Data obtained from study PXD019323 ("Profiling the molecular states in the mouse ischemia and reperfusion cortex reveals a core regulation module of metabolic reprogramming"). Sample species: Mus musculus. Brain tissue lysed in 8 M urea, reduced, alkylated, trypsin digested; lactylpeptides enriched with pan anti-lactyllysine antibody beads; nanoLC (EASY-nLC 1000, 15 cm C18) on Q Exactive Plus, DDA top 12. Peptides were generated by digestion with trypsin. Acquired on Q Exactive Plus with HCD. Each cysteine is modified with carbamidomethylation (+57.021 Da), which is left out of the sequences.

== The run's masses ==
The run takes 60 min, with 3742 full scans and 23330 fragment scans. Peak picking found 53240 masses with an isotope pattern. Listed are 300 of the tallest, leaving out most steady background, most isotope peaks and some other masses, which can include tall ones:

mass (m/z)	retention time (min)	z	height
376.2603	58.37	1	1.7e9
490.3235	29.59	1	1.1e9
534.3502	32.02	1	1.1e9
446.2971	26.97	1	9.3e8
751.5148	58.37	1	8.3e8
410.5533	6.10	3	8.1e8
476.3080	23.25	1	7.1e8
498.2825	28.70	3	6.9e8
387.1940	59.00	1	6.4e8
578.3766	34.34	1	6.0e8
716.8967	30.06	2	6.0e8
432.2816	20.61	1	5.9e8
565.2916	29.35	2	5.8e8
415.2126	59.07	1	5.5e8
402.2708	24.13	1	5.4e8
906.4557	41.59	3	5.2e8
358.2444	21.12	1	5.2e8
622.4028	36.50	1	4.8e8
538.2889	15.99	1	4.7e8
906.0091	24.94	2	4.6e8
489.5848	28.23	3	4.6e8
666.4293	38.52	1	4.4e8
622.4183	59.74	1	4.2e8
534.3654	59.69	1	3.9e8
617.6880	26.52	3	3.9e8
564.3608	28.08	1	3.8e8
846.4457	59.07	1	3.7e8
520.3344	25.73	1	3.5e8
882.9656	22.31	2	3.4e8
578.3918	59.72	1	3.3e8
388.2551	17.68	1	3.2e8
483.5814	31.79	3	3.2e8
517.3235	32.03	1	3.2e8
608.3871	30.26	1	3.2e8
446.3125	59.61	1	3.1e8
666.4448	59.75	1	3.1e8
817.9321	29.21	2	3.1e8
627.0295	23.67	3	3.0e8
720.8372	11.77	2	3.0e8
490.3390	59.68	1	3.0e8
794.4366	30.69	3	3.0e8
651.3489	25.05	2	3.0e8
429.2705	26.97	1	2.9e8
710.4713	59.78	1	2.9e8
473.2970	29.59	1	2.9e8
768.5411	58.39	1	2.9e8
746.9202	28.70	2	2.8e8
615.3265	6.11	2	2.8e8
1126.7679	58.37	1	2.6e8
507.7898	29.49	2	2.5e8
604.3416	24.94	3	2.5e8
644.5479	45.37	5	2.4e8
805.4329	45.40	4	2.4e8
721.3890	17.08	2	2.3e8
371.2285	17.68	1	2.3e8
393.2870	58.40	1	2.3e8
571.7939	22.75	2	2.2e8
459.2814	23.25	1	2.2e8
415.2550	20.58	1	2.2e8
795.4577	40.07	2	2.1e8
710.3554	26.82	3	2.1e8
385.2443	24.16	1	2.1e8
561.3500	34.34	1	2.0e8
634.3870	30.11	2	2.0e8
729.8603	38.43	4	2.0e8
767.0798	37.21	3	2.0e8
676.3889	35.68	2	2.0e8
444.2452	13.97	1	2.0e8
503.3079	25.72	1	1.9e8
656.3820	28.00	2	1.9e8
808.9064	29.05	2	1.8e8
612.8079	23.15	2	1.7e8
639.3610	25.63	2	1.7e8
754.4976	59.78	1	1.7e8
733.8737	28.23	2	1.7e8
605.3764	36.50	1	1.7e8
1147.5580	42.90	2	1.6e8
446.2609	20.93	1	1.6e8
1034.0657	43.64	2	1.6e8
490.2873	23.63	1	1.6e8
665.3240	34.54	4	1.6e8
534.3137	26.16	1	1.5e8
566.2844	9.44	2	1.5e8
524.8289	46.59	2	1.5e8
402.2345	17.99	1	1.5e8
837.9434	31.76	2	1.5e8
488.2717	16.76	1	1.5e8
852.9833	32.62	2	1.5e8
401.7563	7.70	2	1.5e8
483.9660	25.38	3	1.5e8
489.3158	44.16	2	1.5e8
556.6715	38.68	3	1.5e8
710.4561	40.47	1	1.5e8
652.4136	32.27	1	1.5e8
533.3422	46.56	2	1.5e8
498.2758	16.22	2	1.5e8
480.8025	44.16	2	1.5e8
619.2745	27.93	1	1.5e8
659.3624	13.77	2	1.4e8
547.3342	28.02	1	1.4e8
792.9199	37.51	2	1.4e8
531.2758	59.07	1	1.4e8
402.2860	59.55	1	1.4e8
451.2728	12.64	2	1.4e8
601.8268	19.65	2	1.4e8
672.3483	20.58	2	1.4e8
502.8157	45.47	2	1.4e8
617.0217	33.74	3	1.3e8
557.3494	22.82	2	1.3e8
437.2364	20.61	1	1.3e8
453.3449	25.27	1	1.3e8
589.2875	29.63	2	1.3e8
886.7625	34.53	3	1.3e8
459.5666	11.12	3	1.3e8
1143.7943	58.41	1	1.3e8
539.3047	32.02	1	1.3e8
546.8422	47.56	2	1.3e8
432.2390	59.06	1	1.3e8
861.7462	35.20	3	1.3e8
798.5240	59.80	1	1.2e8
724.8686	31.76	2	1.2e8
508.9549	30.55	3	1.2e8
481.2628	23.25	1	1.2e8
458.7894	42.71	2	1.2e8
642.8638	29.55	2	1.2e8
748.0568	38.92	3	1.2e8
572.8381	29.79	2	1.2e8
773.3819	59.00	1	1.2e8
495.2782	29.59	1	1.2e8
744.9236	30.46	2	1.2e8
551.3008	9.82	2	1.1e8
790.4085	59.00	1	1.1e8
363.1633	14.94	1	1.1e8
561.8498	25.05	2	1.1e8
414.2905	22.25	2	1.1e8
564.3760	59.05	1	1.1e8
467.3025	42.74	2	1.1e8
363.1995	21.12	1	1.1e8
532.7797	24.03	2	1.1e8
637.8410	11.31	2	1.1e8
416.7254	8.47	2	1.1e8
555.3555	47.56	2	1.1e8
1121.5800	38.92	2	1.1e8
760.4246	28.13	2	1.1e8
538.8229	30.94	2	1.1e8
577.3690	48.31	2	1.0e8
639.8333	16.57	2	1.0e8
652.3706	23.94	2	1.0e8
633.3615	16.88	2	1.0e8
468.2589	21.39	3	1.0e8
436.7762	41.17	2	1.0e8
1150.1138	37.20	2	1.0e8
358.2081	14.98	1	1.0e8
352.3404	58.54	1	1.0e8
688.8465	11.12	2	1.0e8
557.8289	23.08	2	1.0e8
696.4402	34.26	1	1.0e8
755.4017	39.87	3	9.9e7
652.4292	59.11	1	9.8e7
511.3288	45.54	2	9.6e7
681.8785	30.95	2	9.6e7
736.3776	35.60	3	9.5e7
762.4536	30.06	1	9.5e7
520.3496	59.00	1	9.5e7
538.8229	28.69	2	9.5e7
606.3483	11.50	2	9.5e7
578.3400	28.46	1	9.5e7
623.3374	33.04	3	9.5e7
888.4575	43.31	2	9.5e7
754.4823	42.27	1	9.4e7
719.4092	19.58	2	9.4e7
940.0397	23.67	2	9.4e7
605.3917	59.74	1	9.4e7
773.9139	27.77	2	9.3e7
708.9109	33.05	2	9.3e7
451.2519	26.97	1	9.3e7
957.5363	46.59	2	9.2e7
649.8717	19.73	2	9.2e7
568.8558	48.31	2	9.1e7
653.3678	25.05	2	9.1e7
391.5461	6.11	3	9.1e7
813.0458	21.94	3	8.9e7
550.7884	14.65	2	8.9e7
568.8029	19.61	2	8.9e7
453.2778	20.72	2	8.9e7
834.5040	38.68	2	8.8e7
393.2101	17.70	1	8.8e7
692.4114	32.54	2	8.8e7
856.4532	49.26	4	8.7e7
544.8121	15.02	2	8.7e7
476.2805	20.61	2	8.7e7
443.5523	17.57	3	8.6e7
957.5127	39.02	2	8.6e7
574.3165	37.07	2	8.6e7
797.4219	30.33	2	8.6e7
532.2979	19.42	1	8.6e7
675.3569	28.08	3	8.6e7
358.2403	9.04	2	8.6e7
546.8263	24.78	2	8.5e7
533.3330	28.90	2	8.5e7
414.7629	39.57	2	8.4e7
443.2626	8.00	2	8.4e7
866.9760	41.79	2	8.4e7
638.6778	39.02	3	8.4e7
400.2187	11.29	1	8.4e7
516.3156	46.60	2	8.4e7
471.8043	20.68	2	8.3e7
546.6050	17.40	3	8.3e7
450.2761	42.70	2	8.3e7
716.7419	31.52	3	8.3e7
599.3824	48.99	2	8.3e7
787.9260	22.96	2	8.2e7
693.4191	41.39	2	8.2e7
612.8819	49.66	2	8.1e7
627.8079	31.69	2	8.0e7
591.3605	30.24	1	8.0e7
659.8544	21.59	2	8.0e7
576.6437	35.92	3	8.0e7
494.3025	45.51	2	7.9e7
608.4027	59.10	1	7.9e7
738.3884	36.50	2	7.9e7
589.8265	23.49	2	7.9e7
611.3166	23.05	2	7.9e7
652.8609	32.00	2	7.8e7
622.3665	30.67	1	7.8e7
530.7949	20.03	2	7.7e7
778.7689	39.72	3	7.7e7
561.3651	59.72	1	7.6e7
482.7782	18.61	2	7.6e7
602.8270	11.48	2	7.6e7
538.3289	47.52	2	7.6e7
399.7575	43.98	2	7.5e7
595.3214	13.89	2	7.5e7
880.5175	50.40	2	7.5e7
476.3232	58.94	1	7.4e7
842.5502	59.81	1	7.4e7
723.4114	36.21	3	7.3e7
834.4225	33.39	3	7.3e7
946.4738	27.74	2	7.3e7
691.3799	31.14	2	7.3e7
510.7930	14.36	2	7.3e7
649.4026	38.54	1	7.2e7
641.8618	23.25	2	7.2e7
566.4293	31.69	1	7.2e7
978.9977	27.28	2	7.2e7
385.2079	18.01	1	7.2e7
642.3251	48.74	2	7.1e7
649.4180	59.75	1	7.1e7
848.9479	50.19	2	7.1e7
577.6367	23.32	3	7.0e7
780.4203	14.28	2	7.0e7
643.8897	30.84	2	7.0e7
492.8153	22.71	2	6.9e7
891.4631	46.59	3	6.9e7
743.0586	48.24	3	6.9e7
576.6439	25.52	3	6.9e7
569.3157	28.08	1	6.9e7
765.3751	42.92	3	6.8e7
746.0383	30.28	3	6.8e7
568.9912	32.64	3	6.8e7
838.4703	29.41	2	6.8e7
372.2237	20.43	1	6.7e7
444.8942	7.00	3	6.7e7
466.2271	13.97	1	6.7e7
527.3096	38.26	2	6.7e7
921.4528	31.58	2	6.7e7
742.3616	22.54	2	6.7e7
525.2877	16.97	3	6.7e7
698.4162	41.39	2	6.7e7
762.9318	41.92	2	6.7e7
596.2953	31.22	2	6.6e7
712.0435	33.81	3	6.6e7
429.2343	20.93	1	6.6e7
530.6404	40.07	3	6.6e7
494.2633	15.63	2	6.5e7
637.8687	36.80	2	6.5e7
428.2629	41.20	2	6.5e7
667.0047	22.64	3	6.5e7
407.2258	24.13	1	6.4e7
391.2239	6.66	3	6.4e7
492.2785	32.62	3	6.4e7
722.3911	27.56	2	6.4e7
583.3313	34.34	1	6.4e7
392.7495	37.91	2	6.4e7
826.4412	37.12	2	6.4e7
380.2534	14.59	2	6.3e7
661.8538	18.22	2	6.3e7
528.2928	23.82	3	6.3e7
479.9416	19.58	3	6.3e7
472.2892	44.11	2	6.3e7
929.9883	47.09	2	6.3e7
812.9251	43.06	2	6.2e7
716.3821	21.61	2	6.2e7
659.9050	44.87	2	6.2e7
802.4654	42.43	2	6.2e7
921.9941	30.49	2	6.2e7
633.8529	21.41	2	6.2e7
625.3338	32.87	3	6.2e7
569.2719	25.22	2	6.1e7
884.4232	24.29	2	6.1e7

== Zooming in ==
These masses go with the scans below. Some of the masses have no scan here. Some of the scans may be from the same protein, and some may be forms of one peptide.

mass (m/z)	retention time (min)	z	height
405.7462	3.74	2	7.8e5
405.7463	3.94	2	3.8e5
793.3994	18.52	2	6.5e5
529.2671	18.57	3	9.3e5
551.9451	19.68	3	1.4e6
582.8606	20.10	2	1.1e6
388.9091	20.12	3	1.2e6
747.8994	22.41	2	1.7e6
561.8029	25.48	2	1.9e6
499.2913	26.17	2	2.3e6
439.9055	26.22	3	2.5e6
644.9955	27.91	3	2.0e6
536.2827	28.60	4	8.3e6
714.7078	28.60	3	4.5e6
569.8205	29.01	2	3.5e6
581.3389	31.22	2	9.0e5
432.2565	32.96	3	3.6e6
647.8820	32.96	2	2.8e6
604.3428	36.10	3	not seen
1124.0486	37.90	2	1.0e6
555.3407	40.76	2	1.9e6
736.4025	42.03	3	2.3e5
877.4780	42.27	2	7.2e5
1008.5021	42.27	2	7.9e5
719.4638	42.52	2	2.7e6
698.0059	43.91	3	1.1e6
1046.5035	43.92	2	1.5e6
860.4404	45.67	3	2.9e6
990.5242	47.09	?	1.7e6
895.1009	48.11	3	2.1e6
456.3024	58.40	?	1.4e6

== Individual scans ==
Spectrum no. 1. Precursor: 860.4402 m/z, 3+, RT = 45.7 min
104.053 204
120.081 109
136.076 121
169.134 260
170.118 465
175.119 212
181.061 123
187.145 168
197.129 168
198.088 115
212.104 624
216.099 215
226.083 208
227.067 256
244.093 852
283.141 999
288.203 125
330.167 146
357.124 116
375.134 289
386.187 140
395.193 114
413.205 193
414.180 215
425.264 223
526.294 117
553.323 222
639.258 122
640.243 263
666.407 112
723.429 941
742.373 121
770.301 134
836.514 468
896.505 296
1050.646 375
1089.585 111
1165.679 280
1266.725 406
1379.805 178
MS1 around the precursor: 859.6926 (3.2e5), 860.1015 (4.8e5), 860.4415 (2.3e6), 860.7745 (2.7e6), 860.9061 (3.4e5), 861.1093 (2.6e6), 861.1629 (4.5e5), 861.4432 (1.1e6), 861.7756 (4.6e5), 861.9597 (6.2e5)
Assignment: QDMPNAMPVSELTDK[hydroxyisobutyryl]LGLQHLR
Confidence in the match: probable, 90%
Competing matches: none
Source protein: ADP-ribosylation factor 5 (Arf5, P84084)
Peak annotations: 104.053 immonium M | 169.134 PV-CO internal | 175.119 y1 | 197.129 PV internal | 212.104 PN internal | 216.099 a2 | 226.083 b2-H2O | 227.067 b2-NH3 | 244.093 b2 | 283.141 PNA internal | 288.203 y2 | 330.167 DK[hydroxyisobutyryl] internal | 357.124 b3-H2O | 375.134 b3 | 413.205 PVSE internal | 414.180 MPNA internal | 425.264 y3 | 553.323 y4 | 639.258 b6-H2O | 640.243 b6-NH3 | 666.407 y5 | 723.429 y6 | 770.301 b7-H2O | 836.514 y7 | 896.505 y15^2+ | 1050.646 y8 | 1165.679 y9 | 1266.725 y10 | 1379.805 y11

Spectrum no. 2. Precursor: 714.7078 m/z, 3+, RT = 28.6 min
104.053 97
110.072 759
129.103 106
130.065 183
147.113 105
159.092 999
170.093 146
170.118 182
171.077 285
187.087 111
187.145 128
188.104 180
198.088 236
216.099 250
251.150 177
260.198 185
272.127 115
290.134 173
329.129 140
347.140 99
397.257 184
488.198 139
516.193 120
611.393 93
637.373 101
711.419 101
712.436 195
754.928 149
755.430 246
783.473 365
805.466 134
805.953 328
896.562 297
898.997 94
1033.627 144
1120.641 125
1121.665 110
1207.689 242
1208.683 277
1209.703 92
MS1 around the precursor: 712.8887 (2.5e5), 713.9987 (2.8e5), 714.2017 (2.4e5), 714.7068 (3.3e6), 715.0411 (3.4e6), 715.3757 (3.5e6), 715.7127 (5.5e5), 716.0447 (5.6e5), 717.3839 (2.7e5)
Assignment: QSMWTSTISSHLATK[hydroxyisobutyryl]HLK
Confidence in the match: probable, 90%
Competing matches: none
Source protein: Dihydropteridine reductase (Qdpr, Q8BVI4)
Peak annotations: 104.053 immonium M | 110.072 immonium H | 129.103 y1-H2O | 147.113 y1 | 159.092 immonium W | 188.104 a2 | 198.088 b2-H2O | 216.099 b2 | 251.150 HL internal | 260.198 y2 | 272.127 TST-H2O internal | 290.134 TST internal | 329.129 b3-H2O | 347.140 b3 | 397.257 y3 | 516.193 b4-NH3 | 611.393 y4 | 711.419 y12^2+ | 712.436 y5 | 754.928 y13^2+ | 755.430 y13^2+ isotope | 783.473 y6 | 896.562 y7 | 1033.627 y8 | 1120.641 y9 | 1207.689 y10 | 1208.683 y10 isotope

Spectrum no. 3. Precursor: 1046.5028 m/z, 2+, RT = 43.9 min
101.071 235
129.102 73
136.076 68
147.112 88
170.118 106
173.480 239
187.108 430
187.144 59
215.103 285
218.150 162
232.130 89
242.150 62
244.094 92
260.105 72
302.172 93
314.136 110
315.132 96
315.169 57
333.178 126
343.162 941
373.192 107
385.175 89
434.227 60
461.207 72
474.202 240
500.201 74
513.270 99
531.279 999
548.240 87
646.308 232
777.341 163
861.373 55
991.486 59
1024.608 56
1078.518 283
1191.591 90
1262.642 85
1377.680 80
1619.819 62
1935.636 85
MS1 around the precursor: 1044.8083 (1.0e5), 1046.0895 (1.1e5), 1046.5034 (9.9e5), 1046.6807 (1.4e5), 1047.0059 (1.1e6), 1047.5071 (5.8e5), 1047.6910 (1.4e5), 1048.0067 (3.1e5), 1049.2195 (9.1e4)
Assignment: DVQMLQDAISK[hydroxyisobutyryl]MDPTDAK
Confidence in the match: probable, 90%
Competing matches: none
Source protein: Hsp90 co-chaperone Cdc37 (Cdc37, Q61081)
Peak annotations: 101.071 immonium Q | 129.102 y1-H2O | 147.112 y1 | 187.108 a2 | 215.103 b2 | 218.150 y2 | 242.150 LQ internal | 244.094 QD internal | 260.105 QM internal | 302.172 SK[hydroxyisobutyryl] internal | 314.136 DPT internal | 315.132 QDA internal | 315.169 a3 | 333.178 y3 | 343.162 b3 | 373.192 QML internal | 385.175 PTDA internal | 434.227 y4 | 461.207 K[hydroxyisobutyryl]MD internal | 474.202 b4 | 513.270 y5-H2O | 531.279 y5 | 548.240 SK[hydroxyisobutyryl]MD internal | 646.308 y6 | 777.341 y7 | 991.486 y8 | 1078.518 y9 | 1191.591 y10 | 1262.642 y11 | 1377.680 y12

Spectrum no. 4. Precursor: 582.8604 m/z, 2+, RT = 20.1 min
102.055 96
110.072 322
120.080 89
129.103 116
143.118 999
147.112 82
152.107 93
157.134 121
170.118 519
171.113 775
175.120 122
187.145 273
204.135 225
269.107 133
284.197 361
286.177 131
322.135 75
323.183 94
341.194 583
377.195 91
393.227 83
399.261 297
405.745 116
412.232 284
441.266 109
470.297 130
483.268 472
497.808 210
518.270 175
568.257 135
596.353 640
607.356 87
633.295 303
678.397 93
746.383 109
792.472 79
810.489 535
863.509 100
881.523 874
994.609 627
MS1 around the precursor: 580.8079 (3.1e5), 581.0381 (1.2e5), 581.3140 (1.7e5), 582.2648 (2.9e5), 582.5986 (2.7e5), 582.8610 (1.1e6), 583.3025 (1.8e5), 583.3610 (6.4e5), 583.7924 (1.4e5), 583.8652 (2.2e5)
Assignment: AVLAK[hydroxyisobutyryl]LAAHGK
Confidence in the match: probable, 90%
Competing matches: none
Source protein: 5'-nucleotidase domain-containing protein 3 (Nt5dc3, Q3UHB1)
Peak annotations: 110.072 immonium H | 129.103 y1-H2O | 143.118 a2 | 147.112 y1 | 171.113 b2 | 204.135 y2 | 284.197 b3 | 286.177 AK[hydroxyisobutyryl] internal | 323.183 y3-H2O | 341.194 y3 | 393.227 LAAH internal | 399.261 LAK[hydroxyisobutyryl] internal | 405.745 y7^2+ | 412.232 y4 | 441.266 y8^2+ | 470.297 AK[hydroxyisobutyryl]LA internal | 483.268 y5 | 497.808 y9^2+ | 596.353 y6 | 810.489 y7 | 881.523 y8 | 994.609 y9

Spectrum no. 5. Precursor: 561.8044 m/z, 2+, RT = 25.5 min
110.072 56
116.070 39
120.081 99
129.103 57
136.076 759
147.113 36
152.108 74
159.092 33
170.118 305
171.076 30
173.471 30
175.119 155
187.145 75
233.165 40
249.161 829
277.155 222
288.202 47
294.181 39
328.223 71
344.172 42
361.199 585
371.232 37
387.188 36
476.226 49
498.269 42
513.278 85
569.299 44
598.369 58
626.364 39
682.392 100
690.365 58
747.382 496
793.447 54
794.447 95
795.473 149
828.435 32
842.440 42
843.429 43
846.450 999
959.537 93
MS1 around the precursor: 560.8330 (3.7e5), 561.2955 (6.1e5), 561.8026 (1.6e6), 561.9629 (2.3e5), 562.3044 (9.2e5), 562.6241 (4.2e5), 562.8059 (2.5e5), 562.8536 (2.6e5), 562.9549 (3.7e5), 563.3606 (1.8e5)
Assignment: YIVGK[hydroxyisobutyryl]DWR
Confidence in the match: probable, 90%
Competing matches: none
Source protein: 5'-nucleotidase domain-containing protein 3 (Nt5dc3, Q3UHB1)
Peak annotations: 136.076 immonium Y | 159.092 immonium W | 175.119 y1 | 249.161 a2 | 277.155 b2 | 344.172 y2-NH3 | 361.199 y2 | 371.232 VGK[hydroxyisobutyryl] internal | 387.188 GK[hydroxyisobutyryl]D internal | 476.226 y3 | 690.365 y4 | 747.382 y5 | 828.435 y6-H2O | 846.450 y6 | 959.537 y7

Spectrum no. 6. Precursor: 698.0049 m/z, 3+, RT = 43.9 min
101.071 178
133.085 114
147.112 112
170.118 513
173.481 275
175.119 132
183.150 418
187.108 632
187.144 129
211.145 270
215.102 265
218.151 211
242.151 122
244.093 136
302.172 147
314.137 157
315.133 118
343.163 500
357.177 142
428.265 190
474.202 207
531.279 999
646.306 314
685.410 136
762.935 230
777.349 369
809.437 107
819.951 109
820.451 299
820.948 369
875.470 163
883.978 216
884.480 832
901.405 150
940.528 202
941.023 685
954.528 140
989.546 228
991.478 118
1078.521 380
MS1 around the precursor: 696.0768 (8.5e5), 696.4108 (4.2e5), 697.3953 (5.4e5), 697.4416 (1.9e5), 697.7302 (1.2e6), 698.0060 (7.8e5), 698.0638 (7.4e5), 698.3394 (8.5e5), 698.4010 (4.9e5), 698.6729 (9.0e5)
Same neutral mass as scan 3, in a different charge state and at about the same time. Recurring here: that scan's b4, y1, y2, y5, y6, y7, y8 and y9.
Assignment: DVQMLQDAISK[hydroxyisobutyryl]MDPTDAK
Confidence in the match: probable, 90%
Competing matches: none
Source protein: Hsp90 co-chaperone Cdc37 (Cdc37, Q61081)
Peak annotations: 101.071 immonium Q | 147.112 y1 | 187.108 a2 | 215.102 b2 | 218.151 y2 | 314.137 DPT internal | 315.133 QDA internal | 343.163 b3 | 357.177 LQD internal | 474.202 b4 | 531.279 y5 | 646.306 y6 | 777.349 y7 | 901.405 b8 | 991.478 y8 | 1078.521 y9

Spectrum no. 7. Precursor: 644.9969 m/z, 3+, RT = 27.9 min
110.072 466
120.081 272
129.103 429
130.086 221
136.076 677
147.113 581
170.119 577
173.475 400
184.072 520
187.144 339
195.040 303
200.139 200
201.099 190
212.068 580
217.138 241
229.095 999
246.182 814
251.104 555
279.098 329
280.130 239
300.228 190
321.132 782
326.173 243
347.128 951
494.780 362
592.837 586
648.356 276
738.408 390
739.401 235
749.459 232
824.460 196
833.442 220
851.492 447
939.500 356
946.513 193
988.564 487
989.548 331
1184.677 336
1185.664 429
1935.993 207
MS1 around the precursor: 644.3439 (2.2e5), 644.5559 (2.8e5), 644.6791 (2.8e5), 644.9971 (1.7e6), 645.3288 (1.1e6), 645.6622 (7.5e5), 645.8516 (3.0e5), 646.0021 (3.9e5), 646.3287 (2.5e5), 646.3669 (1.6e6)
Assignment: NNIDYEPVHLYK[hydroxyisobutyryl]DVK
Confidence in the match: probable, 85%
Competing matches: something unlisted [outside chance, 15%]
Source protein: 5'-nucleotidase domain-containing protein 3 (Nt5dc3, Q3UHB1)
Peak annotations: 110.072 immonium H | 129.103 y1-H2O | 130.086 y1-NH3 | 136.076 immonium Y | 147.113 y1 | 201.099 a2 | 212.068 b2-NH3 | 229.095 b2 | 246.182 y2 | 251.104 DY-CO internal | 279.098 DY internal | 326.173 EPV internal | 494.780 y7^2+ | 592.837 y9^2+ | 648.356 y10-H2O^2+ | 738.408 y5 | 851.492 y6 | 1184.677 y9

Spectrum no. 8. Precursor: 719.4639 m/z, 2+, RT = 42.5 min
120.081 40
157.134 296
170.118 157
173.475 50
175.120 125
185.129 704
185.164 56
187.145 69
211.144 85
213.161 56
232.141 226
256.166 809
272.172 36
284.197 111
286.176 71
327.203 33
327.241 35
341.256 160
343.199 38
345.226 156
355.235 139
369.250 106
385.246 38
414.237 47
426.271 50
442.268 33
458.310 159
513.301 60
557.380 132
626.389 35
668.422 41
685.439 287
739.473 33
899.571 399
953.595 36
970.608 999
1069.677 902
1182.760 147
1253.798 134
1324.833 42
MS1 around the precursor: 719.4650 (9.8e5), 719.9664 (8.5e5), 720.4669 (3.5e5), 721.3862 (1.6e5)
Assignment: LAAIVAK[hydroxyisobutyryl]QVLLGR
Confidence in the match: probable, 90%
Competing matches: none
Source protein: Large ribosomal subunit protein uL13 (Rpl13a, P19253)
Peak annotations: 157.134 a2 | 175.120 y1 | 185.129 b2 | 185.164 IV-CO internal | 213.161 IV internal | 232.141 y2 | 256.166 b3 | 284.197 AIV internal | 286.176 AK[hydroxyisobutyryl] internal | 341.256 a4 | 343.199 K[hydroxyisobutyryl]Q internal | 345.226 y3 | 355.235 AAIV internal | 369.250 b4 | 385.246 VAK[hydroxyisobutyryl] internal | 414.237 AK[hydroxyisobutyryl]Q internal | 442.268 K[hydroxyisobutyryl]QV internal | 458.310 y4 | 513.301 VAK[hydroxyisobutyryl]Q internal | 557.380 y5 | 685.439 y6 | 899.571 y7 | 970.608 y8 | 1069.677 y9 | 1182.760 y10 | 1253.798 y11 | 1324.833 y12

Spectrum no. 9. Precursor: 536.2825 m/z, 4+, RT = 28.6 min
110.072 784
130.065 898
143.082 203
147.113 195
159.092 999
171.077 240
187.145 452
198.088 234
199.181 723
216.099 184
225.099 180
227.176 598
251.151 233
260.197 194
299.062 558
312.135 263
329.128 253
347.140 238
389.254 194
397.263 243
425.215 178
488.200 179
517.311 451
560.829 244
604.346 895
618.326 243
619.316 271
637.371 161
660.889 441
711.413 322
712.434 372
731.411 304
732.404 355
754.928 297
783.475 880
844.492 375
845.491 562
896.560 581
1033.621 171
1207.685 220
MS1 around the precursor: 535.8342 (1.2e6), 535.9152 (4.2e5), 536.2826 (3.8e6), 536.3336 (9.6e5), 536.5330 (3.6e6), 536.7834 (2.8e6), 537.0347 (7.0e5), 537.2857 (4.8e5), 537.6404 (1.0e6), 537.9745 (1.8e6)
Same neutral mass as scan 2, at another charge and at about the same time. Recurring here: that scan's y2, y5, y6, y7, y8, y10, y12^2+ and y13^2+.
Assignment: QSMWTSTISSHLATK[hydroxyisobutyryl]HLK
Confidence in the match: probable, 90%
Competing matches: none
Source protein: Dihydropteridine reductase (Qdpr, Q8BVI4)
Peak annotations: 110.072 immonium H | 147.113 y1 | 159.092 immonium W | 198.088 b2-H2O | 216.099 b2 | 225.099 SH internal | 251.151 HL internal | 260.197 y2 | 329.128 b3-H2O | 347.140 b3 | 425.215 ISSH internal | 517.311 y8^2+ | 560.829 y9^2+ | 604.346 y10^2+ | 660.889 y11^2+ | 711.413 y12^2+ | 712.434 y5 | 754.928 y13^2+ | 783.475 y6 | 896.560 y7 | 1033.621 y8 | 1207.685 y10

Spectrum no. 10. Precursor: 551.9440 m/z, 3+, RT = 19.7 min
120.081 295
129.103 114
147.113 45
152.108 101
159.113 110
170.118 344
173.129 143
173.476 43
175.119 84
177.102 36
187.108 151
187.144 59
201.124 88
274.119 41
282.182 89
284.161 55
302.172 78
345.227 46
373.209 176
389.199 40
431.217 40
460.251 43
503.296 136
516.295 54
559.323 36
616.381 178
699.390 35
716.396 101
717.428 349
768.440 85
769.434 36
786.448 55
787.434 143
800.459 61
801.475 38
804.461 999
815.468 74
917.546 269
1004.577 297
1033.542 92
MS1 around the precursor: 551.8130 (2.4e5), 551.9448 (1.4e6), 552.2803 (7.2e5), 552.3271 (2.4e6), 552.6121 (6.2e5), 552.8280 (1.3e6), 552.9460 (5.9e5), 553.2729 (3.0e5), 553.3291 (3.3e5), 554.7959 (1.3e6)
Assignment: DGFSK[hydroxyisobutyryl]SMVNTKPEK
Confidence in the match: outside chance, 30%
Competing matches: something unlisted [favoured, 70%]
Source protein: Hsp90 co-chaperone Cdc37 (Cdc37, Q61081), if the peptide is right
Peak annotations: 120.081 immonium F | 129.103 y1-H2O | 147.113 y1 | 187.108 y3^2+ | 373.209 y3 | 716.396 y6 | 815.468 y7 | 1033.542 y9

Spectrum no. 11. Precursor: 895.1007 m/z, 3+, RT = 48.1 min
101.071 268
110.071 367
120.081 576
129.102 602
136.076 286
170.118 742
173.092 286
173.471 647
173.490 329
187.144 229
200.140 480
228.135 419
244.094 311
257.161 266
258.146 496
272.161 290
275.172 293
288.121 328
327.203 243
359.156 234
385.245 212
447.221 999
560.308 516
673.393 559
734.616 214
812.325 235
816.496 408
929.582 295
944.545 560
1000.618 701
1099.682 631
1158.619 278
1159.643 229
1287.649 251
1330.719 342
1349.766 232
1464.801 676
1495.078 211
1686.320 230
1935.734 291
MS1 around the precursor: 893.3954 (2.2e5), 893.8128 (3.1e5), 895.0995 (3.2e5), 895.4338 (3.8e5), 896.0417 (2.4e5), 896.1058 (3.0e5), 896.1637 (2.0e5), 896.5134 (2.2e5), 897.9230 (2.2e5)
Assignment: MTDSFTEQADQVTADVGK[hydroxyisobutyryl]LLGDQK
Confidence in the match: uncertain, 40%
Competing matches: something unlisted [uncertain, 60%]
Source protein: Dihydropteridine reductase (Qdpr, Q8BVI4), if the peptide is right
Peak annotations: 101.071 immonium Q | 120.081 immonium F | 129.102 y1-H2O | 257.161 y2-H2O | 258.146 y2-NH3 | 272.161 VTA internal | 275.172 y2 | 288.121 TAD internal | 359.156 TEQ internal | 385.245 GK[hydroxyisobutyryl]L internal | 447.221 y4 | 560.308 y5 | 673.393 y6 | 812.325 b7 | 944.545 y8 | 1158.619 y10 | 1330.719 y12

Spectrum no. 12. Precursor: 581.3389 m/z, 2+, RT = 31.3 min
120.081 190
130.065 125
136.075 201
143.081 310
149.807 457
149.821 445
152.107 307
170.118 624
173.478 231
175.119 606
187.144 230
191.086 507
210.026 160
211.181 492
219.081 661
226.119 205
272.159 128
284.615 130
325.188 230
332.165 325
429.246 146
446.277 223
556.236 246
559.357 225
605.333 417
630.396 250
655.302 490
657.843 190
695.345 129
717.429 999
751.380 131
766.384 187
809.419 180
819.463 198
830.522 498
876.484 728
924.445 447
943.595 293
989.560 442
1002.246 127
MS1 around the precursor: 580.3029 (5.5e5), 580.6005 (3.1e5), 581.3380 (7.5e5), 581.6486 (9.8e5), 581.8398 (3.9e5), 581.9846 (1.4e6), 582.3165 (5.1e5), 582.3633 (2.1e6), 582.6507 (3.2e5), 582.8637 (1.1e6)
Assignment: SMLLSAIGK[hydroxyisobutyryl]R
Confidence in the match: probable, 90%
Competing matches: none
Source protein: ATP-binding cassette sub-family F member 2 (Abcf2, Q99LE6)
Peak annotations: 175.119 y1 | 191.086 a2 | 219.081 b2 | 272.159 LSA internal | 332.165 b3 | 429.246 y3-NH3 | 446.277 y3 | 559.357 y4 | 630.396 y5 | 717.429 y6 | 830.522 y7 | 943.595 y8

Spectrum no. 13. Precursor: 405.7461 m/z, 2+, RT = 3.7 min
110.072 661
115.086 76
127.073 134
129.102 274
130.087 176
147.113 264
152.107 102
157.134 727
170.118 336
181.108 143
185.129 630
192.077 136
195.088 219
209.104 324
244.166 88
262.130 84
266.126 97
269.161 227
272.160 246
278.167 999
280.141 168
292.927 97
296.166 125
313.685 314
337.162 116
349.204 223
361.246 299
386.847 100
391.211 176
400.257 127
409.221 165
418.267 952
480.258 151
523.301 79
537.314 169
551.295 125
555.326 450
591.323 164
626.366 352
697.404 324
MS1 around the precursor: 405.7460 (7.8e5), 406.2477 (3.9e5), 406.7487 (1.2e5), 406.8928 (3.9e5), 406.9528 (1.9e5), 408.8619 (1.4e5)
Assignment: LAAHGK[hydroxyisobutyryl]K
Confidence in the match: probable, 90%
Competing matches: none
Source protein: 5'-nucleotidase domain-containing protein 3 (Nt5dc3, Q3UHB1)
Peak annotations: 110.072 immonium H | 129.102 y1-H2O | 130.087 y1-NH3 | 147.113 y1 | 157.134 a2 | 181.108 AH-CO internal | 185.129 b2 | 195.088 HG internal | 209.104 AH internal | 244.166 GK[hydroxyisobutyryl]-CO internal | 266.126 AHG internal | 272.160 GK[hydroxyisobutyryl] internal | 278.167 y4^2+ | 280.141 AAH internal | 313.685 y5^2+ | 337.162 AAHG internal | 349.204 y6^2+ | 361.246 y2 | 400.257 y3-H2O | 409.221 HGK[hydroxyisobutyryl] internal | 418.267 y3 | 480.258 AHGK[hydroxyisobutyryl] internal | 537.314 y4-H2O | 555.326 y4 | 626.366 y5 | 697.404 y6

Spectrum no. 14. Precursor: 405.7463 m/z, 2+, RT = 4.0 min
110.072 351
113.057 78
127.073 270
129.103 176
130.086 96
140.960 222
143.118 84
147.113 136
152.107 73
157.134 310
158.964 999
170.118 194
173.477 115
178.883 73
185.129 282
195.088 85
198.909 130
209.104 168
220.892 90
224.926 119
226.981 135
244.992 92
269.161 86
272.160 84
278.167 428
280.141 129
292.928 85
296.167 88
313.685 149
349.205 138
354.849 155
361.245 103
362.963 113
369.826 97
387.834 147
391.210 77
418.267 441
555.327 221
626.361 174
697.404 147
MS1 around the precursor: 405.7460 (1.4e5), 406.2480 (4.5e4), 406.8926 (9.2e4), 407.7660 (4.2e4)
Same precursor as scan 13 and at about the same time. Shared peaks include scan 13's y2, y3, y4, y4^2+, y5, y5^2+, y6 and y6^2+.
Assignment: LAAHGK[hydroxyisobutyryl]K
Confidence in the match: probable, 90%
Competing matches: none
Source protein: 5'-nucleotidase domain-containing protein 3 (Nt5dc3, Q3UHB1)
Peak annotations: 110.072 immonium H | 129.103 y1-H2O | 130.086 y1-NH3 | 147.113 y1 | 157.134 a2 | 185.129 b2 | 195.088 HG internal | 209.104 AH internal | 272.160 GK[hydroxyisobutyryl] internal | 278.167 y4^2+ | 280.141 AAH internal | 313.685 y5^2+ | 349.205 y6^2+ | 361.245 y2 | 418.267 y3 | 555.327 y4 | 626.361 y5 | 697.404 y6

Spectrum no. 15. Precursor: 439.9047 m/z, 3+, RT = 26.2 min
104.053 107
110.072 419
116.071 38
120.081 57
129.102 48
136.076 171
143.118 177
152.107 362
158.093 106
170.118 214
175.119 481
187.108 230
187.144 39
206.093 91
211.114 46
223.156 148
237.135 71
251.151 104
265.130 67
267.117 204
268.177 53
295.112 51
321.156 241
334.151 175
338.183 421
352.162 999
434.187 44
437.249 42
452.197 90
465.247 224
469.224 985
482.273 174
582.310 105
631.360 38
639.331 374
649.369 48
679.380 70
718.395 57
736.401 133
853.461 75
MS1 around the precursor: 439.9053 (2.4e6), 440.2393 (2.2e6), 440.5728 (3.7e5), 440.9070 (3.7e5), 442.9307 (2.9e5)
Assignment: DVHIK[hydroxyisobutyryl]GIMYR
Confidence in the match: probable, 90%
Competing matches: none
Source protein: 5'-nucleotidase domain-containing protein 3 (Nt5dc3, Q3UHB1)
Peak annotations: 104.053 immonium M | 110.072 immonium H | 136.076 immonium Y | 158.093 y1-NH3 | 175.119 y1 | 187.108 a2 | 223.156 HI-CO internal | 237.135 VH internal | 251.151 HI internal | 267.117 MY-CO internal | 295.112 MY internal | 321.156 y2-NH3 | 334.151 b3-H2O | 338.183 y2 | 352.162 b3 | 437.249 a4 | 452.197 y3-NH3 | 465.247 b4 | 469.224 y3 | 582.310 y4 | 639.331 y5 | 679.380 b5 | 718.395 b6-H2O | 736.401 b6 | 853.461 y6

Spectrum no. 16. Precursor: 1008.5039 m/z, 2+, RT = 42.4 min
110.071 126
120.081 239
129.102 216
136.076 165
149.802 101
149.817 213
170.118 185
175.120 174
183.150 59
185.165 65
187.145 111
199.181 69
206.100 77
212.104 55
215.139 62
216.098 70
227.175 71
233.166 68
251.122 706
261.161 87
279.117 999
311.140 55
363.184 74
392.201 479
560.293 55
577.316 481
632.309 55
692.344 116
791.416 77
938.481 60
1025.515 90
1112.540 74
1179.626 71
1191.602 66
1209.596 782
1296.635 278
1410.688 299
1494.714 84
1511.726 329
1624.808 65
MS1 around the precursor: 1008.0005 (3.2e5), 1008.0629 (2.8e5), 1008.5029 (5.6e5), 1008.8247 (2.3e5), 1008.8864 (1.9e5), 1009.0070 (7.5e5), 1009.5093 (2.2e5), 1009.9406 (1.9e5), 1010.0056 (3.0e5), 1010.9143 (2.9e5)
Assignment: MFLITNSPSSFVDK[hydroxyisobutyryl]GMR
Confidence in the match: probable, 90%
Competing matches: none
Source protein: 5'-nucleotidase domain-containing protein 3 (Nt5dc3, Q3UHB1)
Peak annotations: 120.081 immonium F | 175.120 y1 | 187.145 IT-CO internal | 199.181 LI-CO internal | 215.139 IT internal | 216.098 TN internal | 227.175 LI internal | 233.166 FL-CO internal | 251.122 a2 | 261.161 FL internal | 279.117 b2 | 363.184 y3 | 392.201 b3 | 560.293 y4-NH3 | 577.316 y4 | 692.344 y5 | 791.416 y6 | 938.481 y7 | 1025.515 y8 | 1112.540 y9 | 1209.596 y10 | 1296.635 y11 | 1410.688 y12 | 1511.726 y13 | 1624.808 y14

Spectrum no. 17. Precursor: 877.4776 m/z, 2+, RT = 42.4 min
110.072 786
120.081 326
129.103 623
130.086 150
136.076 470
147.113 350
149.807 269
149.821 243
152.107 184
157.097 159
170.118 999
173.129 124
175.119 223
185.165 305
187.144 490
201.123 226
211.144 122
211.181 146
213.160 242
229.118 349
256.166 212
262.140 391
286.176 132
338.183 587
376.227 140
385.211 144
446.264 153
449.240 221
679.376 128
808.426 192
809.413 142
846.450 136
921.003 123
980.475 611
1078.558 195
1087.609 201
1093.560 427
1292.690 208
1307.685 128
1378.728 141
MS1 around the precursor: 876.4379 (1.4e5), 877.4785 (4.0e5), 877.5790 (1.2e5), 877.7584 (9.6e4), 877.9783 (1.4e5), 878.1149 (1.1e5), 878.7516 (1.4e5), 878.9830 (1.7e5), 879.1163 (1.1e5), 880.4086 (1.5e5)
Assignment: VIYAK[hydroxyisobutyryl]LGDEILDYR
Confidence in the match: probable, 90%
Competing matches: none
Source protein: Actin-binding LIM protein 2 (Ablim2, Q8BL65)
Peak annotations: 136.076 immonium Y | 175.119 y1 | 185.165 a2 | 213.160 b2 | 338.183 y2 | 376.227 b3 | 449.240 YAK[hydroxyisobutyryl] internal | 679.376 y5 | 808.426 y6 | 980.475 y8 | 1093.560 y9 | 1307.685 y10 | 1378.728 y11

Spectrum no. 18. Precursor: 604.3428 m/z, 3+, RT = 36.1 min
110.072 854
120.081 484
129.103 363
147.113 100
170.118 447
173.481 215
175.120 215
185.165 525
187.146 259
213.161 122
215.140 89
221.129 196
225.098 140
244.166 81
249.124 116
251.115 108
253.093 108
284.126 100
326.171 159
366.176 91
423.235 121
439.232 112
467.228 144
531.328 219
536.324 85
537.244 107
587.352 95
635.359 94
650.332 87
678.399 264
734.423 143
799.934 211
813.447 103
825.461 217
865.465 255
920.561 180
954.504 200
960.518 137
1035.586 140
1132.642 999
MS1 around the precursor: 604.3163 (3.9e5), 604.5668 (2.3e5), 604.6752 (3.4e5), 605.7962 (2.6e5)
Assignment: VLTLDHPDAVK[hydroxyisobutyryl]LFTR
Confidence in the match: favoured, 80%
Competing matches: something unlisted [outside chance, 20%]
Source protein: Geranylgeranyl pyrophosphate synthase (Ggps1, Q9WTN0), if the peptide is right
Peak annotations: 110.072 immonium H | 120.081 immonium F | 175.120 y1 | 185.165 a2 | 187.146 LT-CO internal | 213.161 b2 | 215.140 LT internal | 221.129 FT-CO internal | 225.098 DH-CO internal | 249.124 FT internal | 253.093 DH internal | 284.126 PDA internal | 366.176 LDH internal | 423.235 y3 | 467.228 TLDH internal | 536.324 y4 | 635.359 y10^2+ | 799.934 y13^2+ | 920.561 y7 | 1035.586 y8 | 1132.642 y9

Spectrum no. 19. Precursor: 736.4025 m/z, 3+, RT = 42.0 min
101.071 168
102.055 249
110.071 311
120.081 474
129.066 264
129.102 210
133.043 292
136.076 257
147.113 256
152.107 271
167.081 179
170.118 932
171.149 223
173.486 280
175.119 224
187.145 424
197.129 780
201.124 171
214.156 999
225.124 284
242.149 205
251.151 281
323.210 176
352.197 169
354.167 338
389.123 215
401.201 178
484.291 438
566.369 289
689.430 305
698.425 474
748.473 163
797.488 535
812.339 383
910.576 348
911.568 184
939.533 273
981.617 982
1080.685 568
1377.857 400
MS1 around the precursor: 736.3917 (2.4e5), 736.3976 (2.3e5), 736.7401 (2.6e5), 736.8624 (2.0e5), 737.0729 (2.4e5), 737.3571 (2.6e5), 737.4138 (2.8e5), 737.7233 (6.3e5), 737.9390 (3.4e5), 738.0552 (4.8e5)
Assignment: QIEACGGNPSLVALVK[hydroxyisobutyryl]HLSK
Confidence in the match: uncertain, 40%
Competing matches: something unlisted [uncertain, 60%]
Source protein: Geranylgeranyl pyrophosphate synthase (Ggps1, Q9WTN0), if the peptide is right
Peak annotations: 101.071 a1 | 102.055 immonium E | 110.071 immonium H | 129.102 y1-H2O | 133.043 immonium C(cam) | 147.113 y1 | 201.124 SL internal | 214.156 a2 | 225.124 b2-NH3 | 242.149 b2 | 251.151 HL internal | 354.167 b3-NH3 | 389.123 CGGN internal | 484.291 y4 | 689.430 y12^2+ | 698.425 y5 | 797.488 y6 | 812.339 b8-H2O | 910.576 y7 | 981.617 y8 | 1080.685 y9 | 1377.857 y12

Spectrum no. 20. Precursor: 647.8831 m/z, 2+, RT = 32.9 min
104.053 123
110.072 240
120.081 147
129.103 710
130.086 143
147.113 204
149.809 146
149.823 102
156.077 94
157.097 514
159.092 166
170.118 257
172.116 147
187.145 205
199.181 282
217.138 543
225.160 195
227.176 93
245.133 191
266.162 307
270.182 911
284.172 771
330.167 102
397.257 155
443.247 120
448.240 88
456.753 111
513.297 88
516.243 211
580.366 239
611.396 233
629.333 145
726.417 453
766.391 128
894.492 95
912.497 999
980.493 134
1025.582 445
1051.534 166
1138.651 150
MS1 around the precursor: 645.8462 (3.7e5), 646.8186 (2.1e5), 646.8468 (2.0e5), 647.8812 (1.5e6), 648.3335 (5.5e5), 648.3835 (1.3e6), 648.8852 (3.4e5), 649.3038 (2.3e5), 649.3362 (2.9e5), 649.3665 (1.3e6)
Assignment: GVLLWDK[hydroxyisobutyryl]IHK
Confidence in the match: probable, 90%
Competing matches: none
Source protein: 5'-nucleotidase domain-containing protein 3 (Nt5dc3, Q3UHB1)
Peak annotations: 110.072 immonium H | 129.103 a2 | 130.086 y1-NH3 | 147.113 y1 | 157.097 b2 | 159.092 immonium W | 199.181 LL-CO internal | 227.176 LL internal | 266.162 y2-H2O | 270.182 b3 | 284.172 y2 | 330.167 DK[hydroxyisobutyryl] internal | 397.257 y3 | 448.240 y6-NH3^2+ | 456.753 y6^2+ | 513.297 y7^2+ | 611.396 y4 | 629.333 LWDK[hydroxyisobutyryl] internal | 726.417 y5 | 894.492 y6-H2O | 912.497 y6 | 1025.582 y7

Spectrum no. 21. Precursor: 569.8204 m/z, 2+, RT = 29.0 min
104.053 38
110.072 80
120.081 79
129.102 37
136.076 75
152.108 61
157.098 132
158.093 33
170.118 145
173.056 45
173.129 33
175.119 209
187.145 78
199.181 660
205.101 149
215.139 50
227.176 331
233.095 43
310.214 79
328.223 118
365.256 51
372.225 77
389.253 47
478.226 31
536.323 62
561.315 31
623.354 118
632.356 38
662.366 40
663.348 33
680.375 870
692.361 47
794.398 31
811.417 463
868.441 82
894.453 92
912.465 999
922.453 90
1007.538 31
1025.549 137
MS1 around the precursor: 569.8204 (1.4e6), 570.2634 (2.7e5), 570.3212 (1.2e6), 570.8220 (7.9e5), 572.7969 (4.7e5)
Assignment: LLTMGSFK[hydroxyisobutyryl]R
Confidence in the match: probable, 90%
Competing matches: none
Source protein: Voltage-dependent calcium channel subunit alpha-2/delta-3 (Cacna2d3, Q9Z1L5)
Peak annotations: 104.053 immonium M | 120.081 immonium F | 158.093 y1-NH3 | 175.119 y1 | 187.145 LT-CO internal | 199.181 a2 | 205.101 TM-CO internal | 215.139 LT internal | 227.176 b2 | 233.095 TM internal | 310.214 b3-H2O | 328.223 b3 | 372.225 y2-NH3 | 389.253 y2 | 536.323 y3 | 623.354 y4 | 662.366 y5-H2O | 663.348 y5-NH3 | 680.375 y5 | 811.417 y6 | 894.453 y7-H2O | 912.465 y7 | 1007.538 y8-H2O | 1025.549 y8

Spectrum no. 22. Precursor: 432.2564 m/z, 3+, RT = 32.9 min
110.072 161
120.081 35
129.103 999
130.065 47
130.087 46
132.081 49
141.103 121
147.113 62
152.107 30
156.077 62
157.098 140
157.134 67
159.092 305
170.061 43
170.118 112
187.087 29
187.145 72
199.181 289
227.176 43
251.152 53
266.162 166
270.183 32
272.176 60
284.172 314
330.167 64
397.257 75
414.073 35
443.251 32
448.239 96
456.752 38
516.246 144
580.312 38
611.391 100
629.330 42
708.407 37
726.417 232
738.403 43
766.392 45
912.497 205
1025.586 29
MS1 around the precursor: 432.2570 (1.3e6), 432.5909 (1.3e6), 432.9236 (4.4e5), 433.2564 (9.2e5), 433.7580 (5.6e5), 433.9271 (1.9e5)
Same neutral mass as scan 20, in a different charge state and at about the same time. Recurring here: that scan's y1, y2, y3, y4, y5, y6, y6^2+ and y7.
Assignment: GVLLWDK[hydroxyisobutyryl]IHK
Confidence in the match: probable, 90%
Competing matches: none
Source protein: 5'-nucleotidase domain-containing protein 3 (Nt5dc3, Q3UHB1)
Peak annotations: 110.072 immonium H | 129.103 a2 | 130.087 y1-NH3 | 147.113 y1 | 157.098 b2 | 159.092 immonium W | 199.181 LL-CO internal | 227.176 LL internal | 251.152 IH internal | 266.162 y2-H2O | 270.183 b3 | 284.172 y2 | 330.167 DK[hydroxyisobutyryl] internal | 397.257 y3 | 443.251 DK[hydroxyisobutyryl]I internal | 448.239 y6-NH3^2+ | 456.752 y6^2+ | 516.246 WDK[hydroxyisobutyryl] internal | 580.312 DK[hydroxyisobutyryl]IH internal | 611.391 y4 | 629.330 LWDK[hydroxyisobutyryl] internal | 708.407 y5-H2O | 726.417 y5 | 912.497 y6 | 1025.586 y7

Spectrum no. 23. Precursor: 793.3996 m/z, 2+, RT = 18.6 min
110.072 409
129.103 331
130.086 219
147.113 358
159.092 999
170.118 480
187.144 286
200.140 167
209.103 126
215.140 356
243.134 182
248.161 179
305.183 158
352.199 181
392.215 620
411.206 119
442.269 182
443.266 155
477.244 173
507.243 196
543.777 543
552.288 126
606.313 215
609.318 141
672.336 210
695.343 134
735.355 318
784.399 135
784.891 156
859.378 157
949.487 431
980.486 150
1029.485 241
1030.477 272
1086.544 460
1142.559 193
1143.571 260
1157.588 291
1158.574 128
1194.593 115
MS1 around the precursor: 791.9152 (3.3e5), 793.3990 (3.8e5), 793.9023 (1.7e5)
Assignment: ELWAHK[hydroxyisobutyryl]EVDSGTK
Confidence in the match: probable, 90%
Competing matches: none
Source protein: LIM domain-containing protein 2 (Limd2, Q8BGB5)
Peak annotations: 110.072 immonium H | 129.103 y1-H2O | 130.086 y1-NH3 | 147.113 y1 | 159.092 immonium W | 209.103 AH internal | 215.140 a2 | 243.134 b2 | 248.161 y2 | 305.183 y3 | 352.199 HK[hydroxyisobutyryl] internal | 392.215 y4 | 411.206 b3-H2O | 507.243 y5 | 543.777 y9^2+ | 606.313 y6 | 609.318 WAHK[hydroxyisobutyryl] internal | 672.336 y11^2+ | 735.355 y7 | 784.399 precursor-H2O^2+ | 784.891 precursor-NH3^2+ | 949.487 y8 | 980.486 b7 | 1086.544 y9 | 1157.588 y10 | 1194.593 b9

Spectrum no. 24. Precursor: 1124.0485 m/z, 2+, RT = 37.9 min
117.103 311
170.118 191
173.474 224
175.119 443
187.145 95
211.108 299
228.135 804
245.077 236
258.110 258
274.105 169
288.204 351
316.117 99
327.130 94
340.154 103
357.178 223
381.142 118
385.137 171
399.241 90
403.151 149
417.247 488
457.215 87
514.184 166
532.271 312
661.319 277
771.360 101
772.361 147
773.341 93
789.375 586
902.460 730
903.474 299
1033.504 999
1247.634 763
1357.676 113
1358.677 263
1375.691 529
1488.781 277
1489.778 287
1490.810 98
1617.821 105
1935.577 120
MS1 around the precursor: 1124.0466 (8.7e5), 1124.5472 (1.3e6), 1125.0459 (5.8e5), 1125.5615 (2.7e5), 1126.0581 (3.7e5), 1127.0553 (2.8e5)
Assignment: VQESADELQK[hydroxyisobutyryl]MLQEDELR
Confidence in the match: probable, 90%
Competing matches: none
Source protein: ADP-ribosylation factor 5 (Arf5, P84084)
Peak annotations: 175.119 y1 | 211.108 b2-NH3 | 228.135 b2 | 245.077 DE internal | 258.110 QE internal | 274.105 SAD internal | 288.204 y2 | 316.117 ADE internal | 340.154 b3-NH3 | 357.178 b3 | 417.247 y3 | 532.271 y4 | 661.319 y5 | 771.360 y6-H2O | 789.375 y6 | 902.460 y7 | 1033.504 y8 | 1247.634 y9 | 1357.676 y10-H2O | 1358.677 y10-NH3 | 1375.691 y10 | 1488.781 y11 | 1489.778 y11 isotope | 1617.821 y12

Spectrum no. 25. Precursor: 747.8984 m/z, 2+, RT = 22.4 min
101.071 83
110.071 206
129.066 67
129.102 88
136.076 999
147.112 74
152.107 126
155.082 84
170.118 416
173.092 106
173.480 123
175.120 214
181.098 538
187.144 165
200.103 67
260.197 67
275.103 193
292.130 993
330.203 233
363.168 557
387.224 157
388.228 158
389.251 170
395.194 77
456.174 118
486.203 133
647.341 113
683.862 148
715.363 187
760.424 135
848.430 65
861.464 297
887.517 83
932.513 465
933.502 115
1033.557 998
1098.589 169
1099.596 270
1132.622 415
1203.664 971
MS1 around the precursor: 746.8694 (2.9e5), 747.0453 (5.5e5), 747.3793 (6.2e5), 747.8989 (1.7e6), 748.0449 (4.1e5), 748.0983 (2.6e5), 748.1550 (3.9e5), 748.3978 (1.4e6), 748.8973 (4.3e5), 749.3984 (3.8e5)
Assignment: YQAVTATLEEK[hydroxyisobutyryl]R
Confidence in the match: probable, 90%
Competing matches: none
Source protein: Large ribosomal subunit protein uL13 (Rpl13a, P19253)
Peak annotations: 101.071 immonium Q | 136.076 immonium Y | 155.082 TA-H2O internal | 173.092 TA internal | 175.120 y1 | 200.103 QA internal | 275.103 b2-NH3 | 292.130 b2 | 363.168 b3 | 387.224 TATL internal | 389.251 y2 | 647.341 y4 | 760.424 y5 | 861.464 y6 | 932.513 y7 | 1033.557 y8 | 1132.622 y9 | 1203.664 y10

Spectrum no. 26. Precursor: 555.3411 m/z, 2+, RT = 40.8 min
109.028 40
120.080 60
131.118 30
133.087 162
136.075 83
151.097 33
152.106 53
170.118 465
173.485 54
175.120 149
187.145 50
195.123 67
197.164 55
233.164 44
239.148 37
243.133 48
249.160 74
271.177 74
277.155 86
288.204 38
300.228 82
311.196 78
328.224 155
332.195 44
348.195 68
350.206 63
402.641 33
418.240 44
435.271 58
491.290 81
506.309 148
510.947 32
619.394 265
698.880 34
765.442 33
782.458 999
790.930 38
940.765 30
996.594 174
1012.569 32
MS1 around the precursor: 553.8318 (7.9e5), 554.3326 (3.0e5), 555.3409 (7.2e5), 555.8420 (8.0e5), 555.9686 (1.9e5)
Assignment: LK[hydroxyisobutyryl]YLAFLR
Confidence in the match: probable, 90%
Competing matches: none
Source protein: Large ribosomal subunit protein uL13 (Rpl13a, P19253)
Peak annotations: 120.080 immonium F | 136.075 immonium Y | 175.120 y1 | 249.160 YL-CO internal | 271.177 y2-NH3 | 277.155 YL internal | 288.204 y2 | 300.228 a2 | 311.196 b2-NH3 | 328.224 b2 | 332.195 LAF internal | 348.195 YLA internal | 435.271 y3 | 491.290 b3 | 506.309 y4 | 619.394 y5 | 782.458 y6 | 996.594 y7

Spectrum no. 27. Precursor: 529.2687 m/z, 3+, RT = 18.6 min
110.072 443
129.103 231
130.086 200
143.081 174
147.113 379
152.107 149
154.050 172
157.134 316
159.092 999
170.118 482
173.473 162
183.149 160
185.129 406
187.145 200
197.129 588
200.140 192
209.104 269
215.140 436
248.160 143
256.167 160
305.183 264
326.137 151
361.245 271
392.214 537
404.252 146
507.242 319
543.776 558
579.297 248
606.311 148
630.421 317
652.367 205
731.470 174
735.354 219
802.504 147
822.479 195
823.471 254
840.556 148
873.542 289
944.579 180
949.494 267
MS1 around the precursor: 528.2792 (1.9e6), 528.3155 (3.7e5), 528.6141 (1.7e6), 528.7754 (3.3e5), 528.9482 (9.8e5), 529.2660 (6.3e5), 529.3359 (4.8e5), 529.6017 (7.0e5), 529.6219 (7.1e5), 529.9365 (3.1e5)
Same neutral mass as scan 23, at another charge and at about the same time. The peaks in common include scan 23's y2, y3, y4, y5, y6, y7, y8 and y9^2+.
Assignment: ELWAHK[hydroxyisobutyryl]EVDSGTK
Confidence in the match: probable, 90%
Competing matches: none
Source protein: LIM domain-containing protein 2 (Limd2, Q8BGB5)
Peak annotations: 110.072 immonium H | 129.103 y1-H2O | 130.086 y1-NH3 | 147.113 y1 | 159.092 immonium W | 209.104 AH internal | 215.140 a2 | 248.160 y2 | 305.183 y3 | 392.214 y4 | 507.242 y5 | 543.776 y9^2+ | 579.297 y10^2+ | 606.311 y6 | 735.354 y7 | 949.494 y8

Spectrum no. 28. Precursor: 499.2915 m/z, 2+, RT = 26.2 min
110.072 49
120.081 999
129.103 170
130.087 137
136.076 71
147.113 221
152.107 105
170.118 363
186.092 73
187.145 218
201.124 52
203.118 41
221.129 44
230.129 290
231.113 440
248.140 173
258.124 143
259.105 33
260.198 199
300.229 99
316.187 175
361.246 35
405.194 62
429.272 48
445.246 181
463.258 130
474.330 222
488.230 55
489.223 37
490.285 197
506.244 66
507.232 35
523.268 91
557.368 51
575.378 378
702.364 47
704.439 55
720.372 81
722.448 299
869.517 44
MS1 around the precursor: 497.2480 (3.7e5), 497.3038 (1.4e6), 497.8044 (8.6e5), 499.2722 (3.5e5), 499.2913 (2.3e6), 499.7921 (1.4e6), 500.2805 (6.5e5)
Assignment: QFFTK[hydroxyisobutyryl]IK
Confidence in the match: probable, 90%
Competing matches: none
Source protein: Hsp90 co-chaperone Cdc37 (Cdc37, Q61081)
Peak annotations: 120.081 immonium F | 129.103 y1-H2O | 130.087 y1-NH3 | 147.113 y1 | 248.140 a2 | 258.124 b2-H2O | 260.198 y2 | 316.187 TK[hydroxyisobutyryl] internal | 405.194 b3-H2O | 429.272 TK[hydroxyisobutyryl]I internal | 445.246 FTK[hydroxyisobutyryl]-H2O internal | 463.258 FTK[hydroxyisobutyryl] internal | 474.330 y3 | 490.285 precursor-H2O^2+ | 506.244 b4-H2O | 557.368 y4-H2O | 575.378 y4 | 704.439 y5-H2O | 720.372 b5-H2O | 722.448 y5 | 869.517 y6

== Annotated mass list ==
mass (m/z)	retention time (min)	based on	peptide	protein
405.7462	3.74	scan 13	LAAHGK[hydroxyisobutyryl]K	Nt5dc3
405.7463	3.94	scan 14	LAAHGK[hydroxyisobutyryl]K	Nt5dc3
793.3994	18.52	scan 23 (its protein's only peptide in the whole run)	ELWAHK[hydroxyisobutyryl]EVDSGTK	Limd2 (rests on one peptide)
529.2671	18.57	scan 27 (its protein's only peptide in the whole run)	ELWAHK[hydroxyisobutyryl]EVDSGTK	Limd2 (rests on one peptide)
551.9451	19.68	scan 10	DGFSK[hydroxyisobutyryl]SMVNTKPEK (only a guess)	Cdc37, if the peptide is right
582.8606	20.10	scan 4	AVLAK[hydroxyisobutyryl]LAAHGK	Nt5dc3
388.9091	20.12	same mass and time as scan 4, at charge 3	AVLAK[hydroxyisobutyryl]LAAHGK	Nt5dc3
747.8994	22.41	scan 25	YQAVTATLEEK[hydroxyisobutyryl]R	Rpl13a
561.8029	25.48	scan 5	YIVGK[hydroxyisobutyryl]DWR	Nt5dc3
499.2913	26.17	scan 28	QFFTK[hydroxyisobutyryl]IK	Cdc37
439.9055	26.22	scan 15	DVHIK[hydroxyisobutyryl]GIMYR	Nt5dc3
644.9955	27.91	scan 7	NNIDYEPVHLYK[hydroxyisobutyryl]DVK	Nt5dc3
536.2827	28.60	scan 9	QSMWTSTISSHLATK[hydroxyisobutyryl]HLK	Qdpr
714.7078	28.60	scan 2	QSMWTSTISSHLATK[hydroxyisobutyryl]HLK	Qdpr
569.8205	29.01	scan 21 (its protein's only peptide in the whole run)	LLTMGSFK[hydroxyisobutyryl]R	Cacna2d3 (rests on one peptide)
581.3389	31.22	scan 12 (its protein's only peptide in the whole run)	SMLLSAIGK[hydroxyisobutyryl]R	Abcf2 (rests on one peptide)
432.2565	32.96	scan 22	GVLLWDK[hydroxyisobutyryl]IHK	Nt5dc3
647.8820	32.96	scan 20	GVLLWDK[hydroxyisobutyryl]IHK	Nt5dc3
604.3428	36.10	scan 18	VLTLDHPDAVK[hydroxyisobutyryl]LFTR (uncertain)	Ggps1, if the peptide is right
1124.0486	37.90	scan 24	VQESADELQK[hydroxyisobutyryl]MLQEDELR	Arf5
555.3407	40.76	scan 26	LK[hydroxyisobutyryl]YLAFLR	Rpl13a
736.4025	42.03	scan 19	QIEACGGNPSLVALVK[hydroxyisobutyryl]HLSK (only a guess)	Ggps1, if the peptide is right
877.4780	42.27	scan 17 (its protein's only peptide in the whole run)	VIYAK[hydroxyisobutyryl]LGDEILDYR	Ablim2 (rests on one peptide)
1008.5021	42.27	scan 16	MFLITNSPSSFVDK[hydroxyisobutyryl]GMR	Nt5dc3
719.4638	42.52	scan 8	LAAIVAK[hydroxyisobutyryl]QVLLGR	Rpl13a
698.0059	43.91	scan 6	DVQMLQDAISK[hydroxyisobutyryl]MDPTDAK	Cdc37
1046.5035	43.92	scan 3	DVQMLQDAISK[hydroxyisobutyryl]MDPTDAK	Cdc37
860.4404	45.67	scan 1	QDMPNAMPVSELTDK[hydroxyisobutyryl]LGLQHLR	Arf5
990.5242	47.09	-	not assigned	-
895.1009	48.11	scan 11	MTDSFTEQADQVTADVGK[hydroxyisobutyryl]LLGDQK (only a guess)	Qdpr, if the peptide is right
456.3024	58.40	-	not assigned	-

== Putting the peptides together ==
- Scans 1 and 24: 2 peptides of ADP-ribosylation factor 5 (Arf5, P84084). These scans cover residues 100-117 and 128-149 of its 180 residues.
- Scans 3, 6 and 28: 2 peptides of Hsp90 co-chaperone Cdc37 (Cdc37, Q61081). These scans cover residues 237-243 and 314-331 of its 379 residues. Scan 10 may belong here too.
- Scans 4, 5, 7, 13, 14, 15, 16, 20 and 22: 7 peptides of 5'-nucleotidase domain-containing protein 3 (Nt5dc3, Q3UHB1). These scans cover residues 235-249, 254-263, 281-317 and 347-356 of its 546 residues.
- Scans 8, 25 and 26: 3 peptides of Large ribosomal subunit protein uL13 (Rpl13a, P19253). These scans cover residues 19-31, 52-59 and 149-160 of its 203 residues.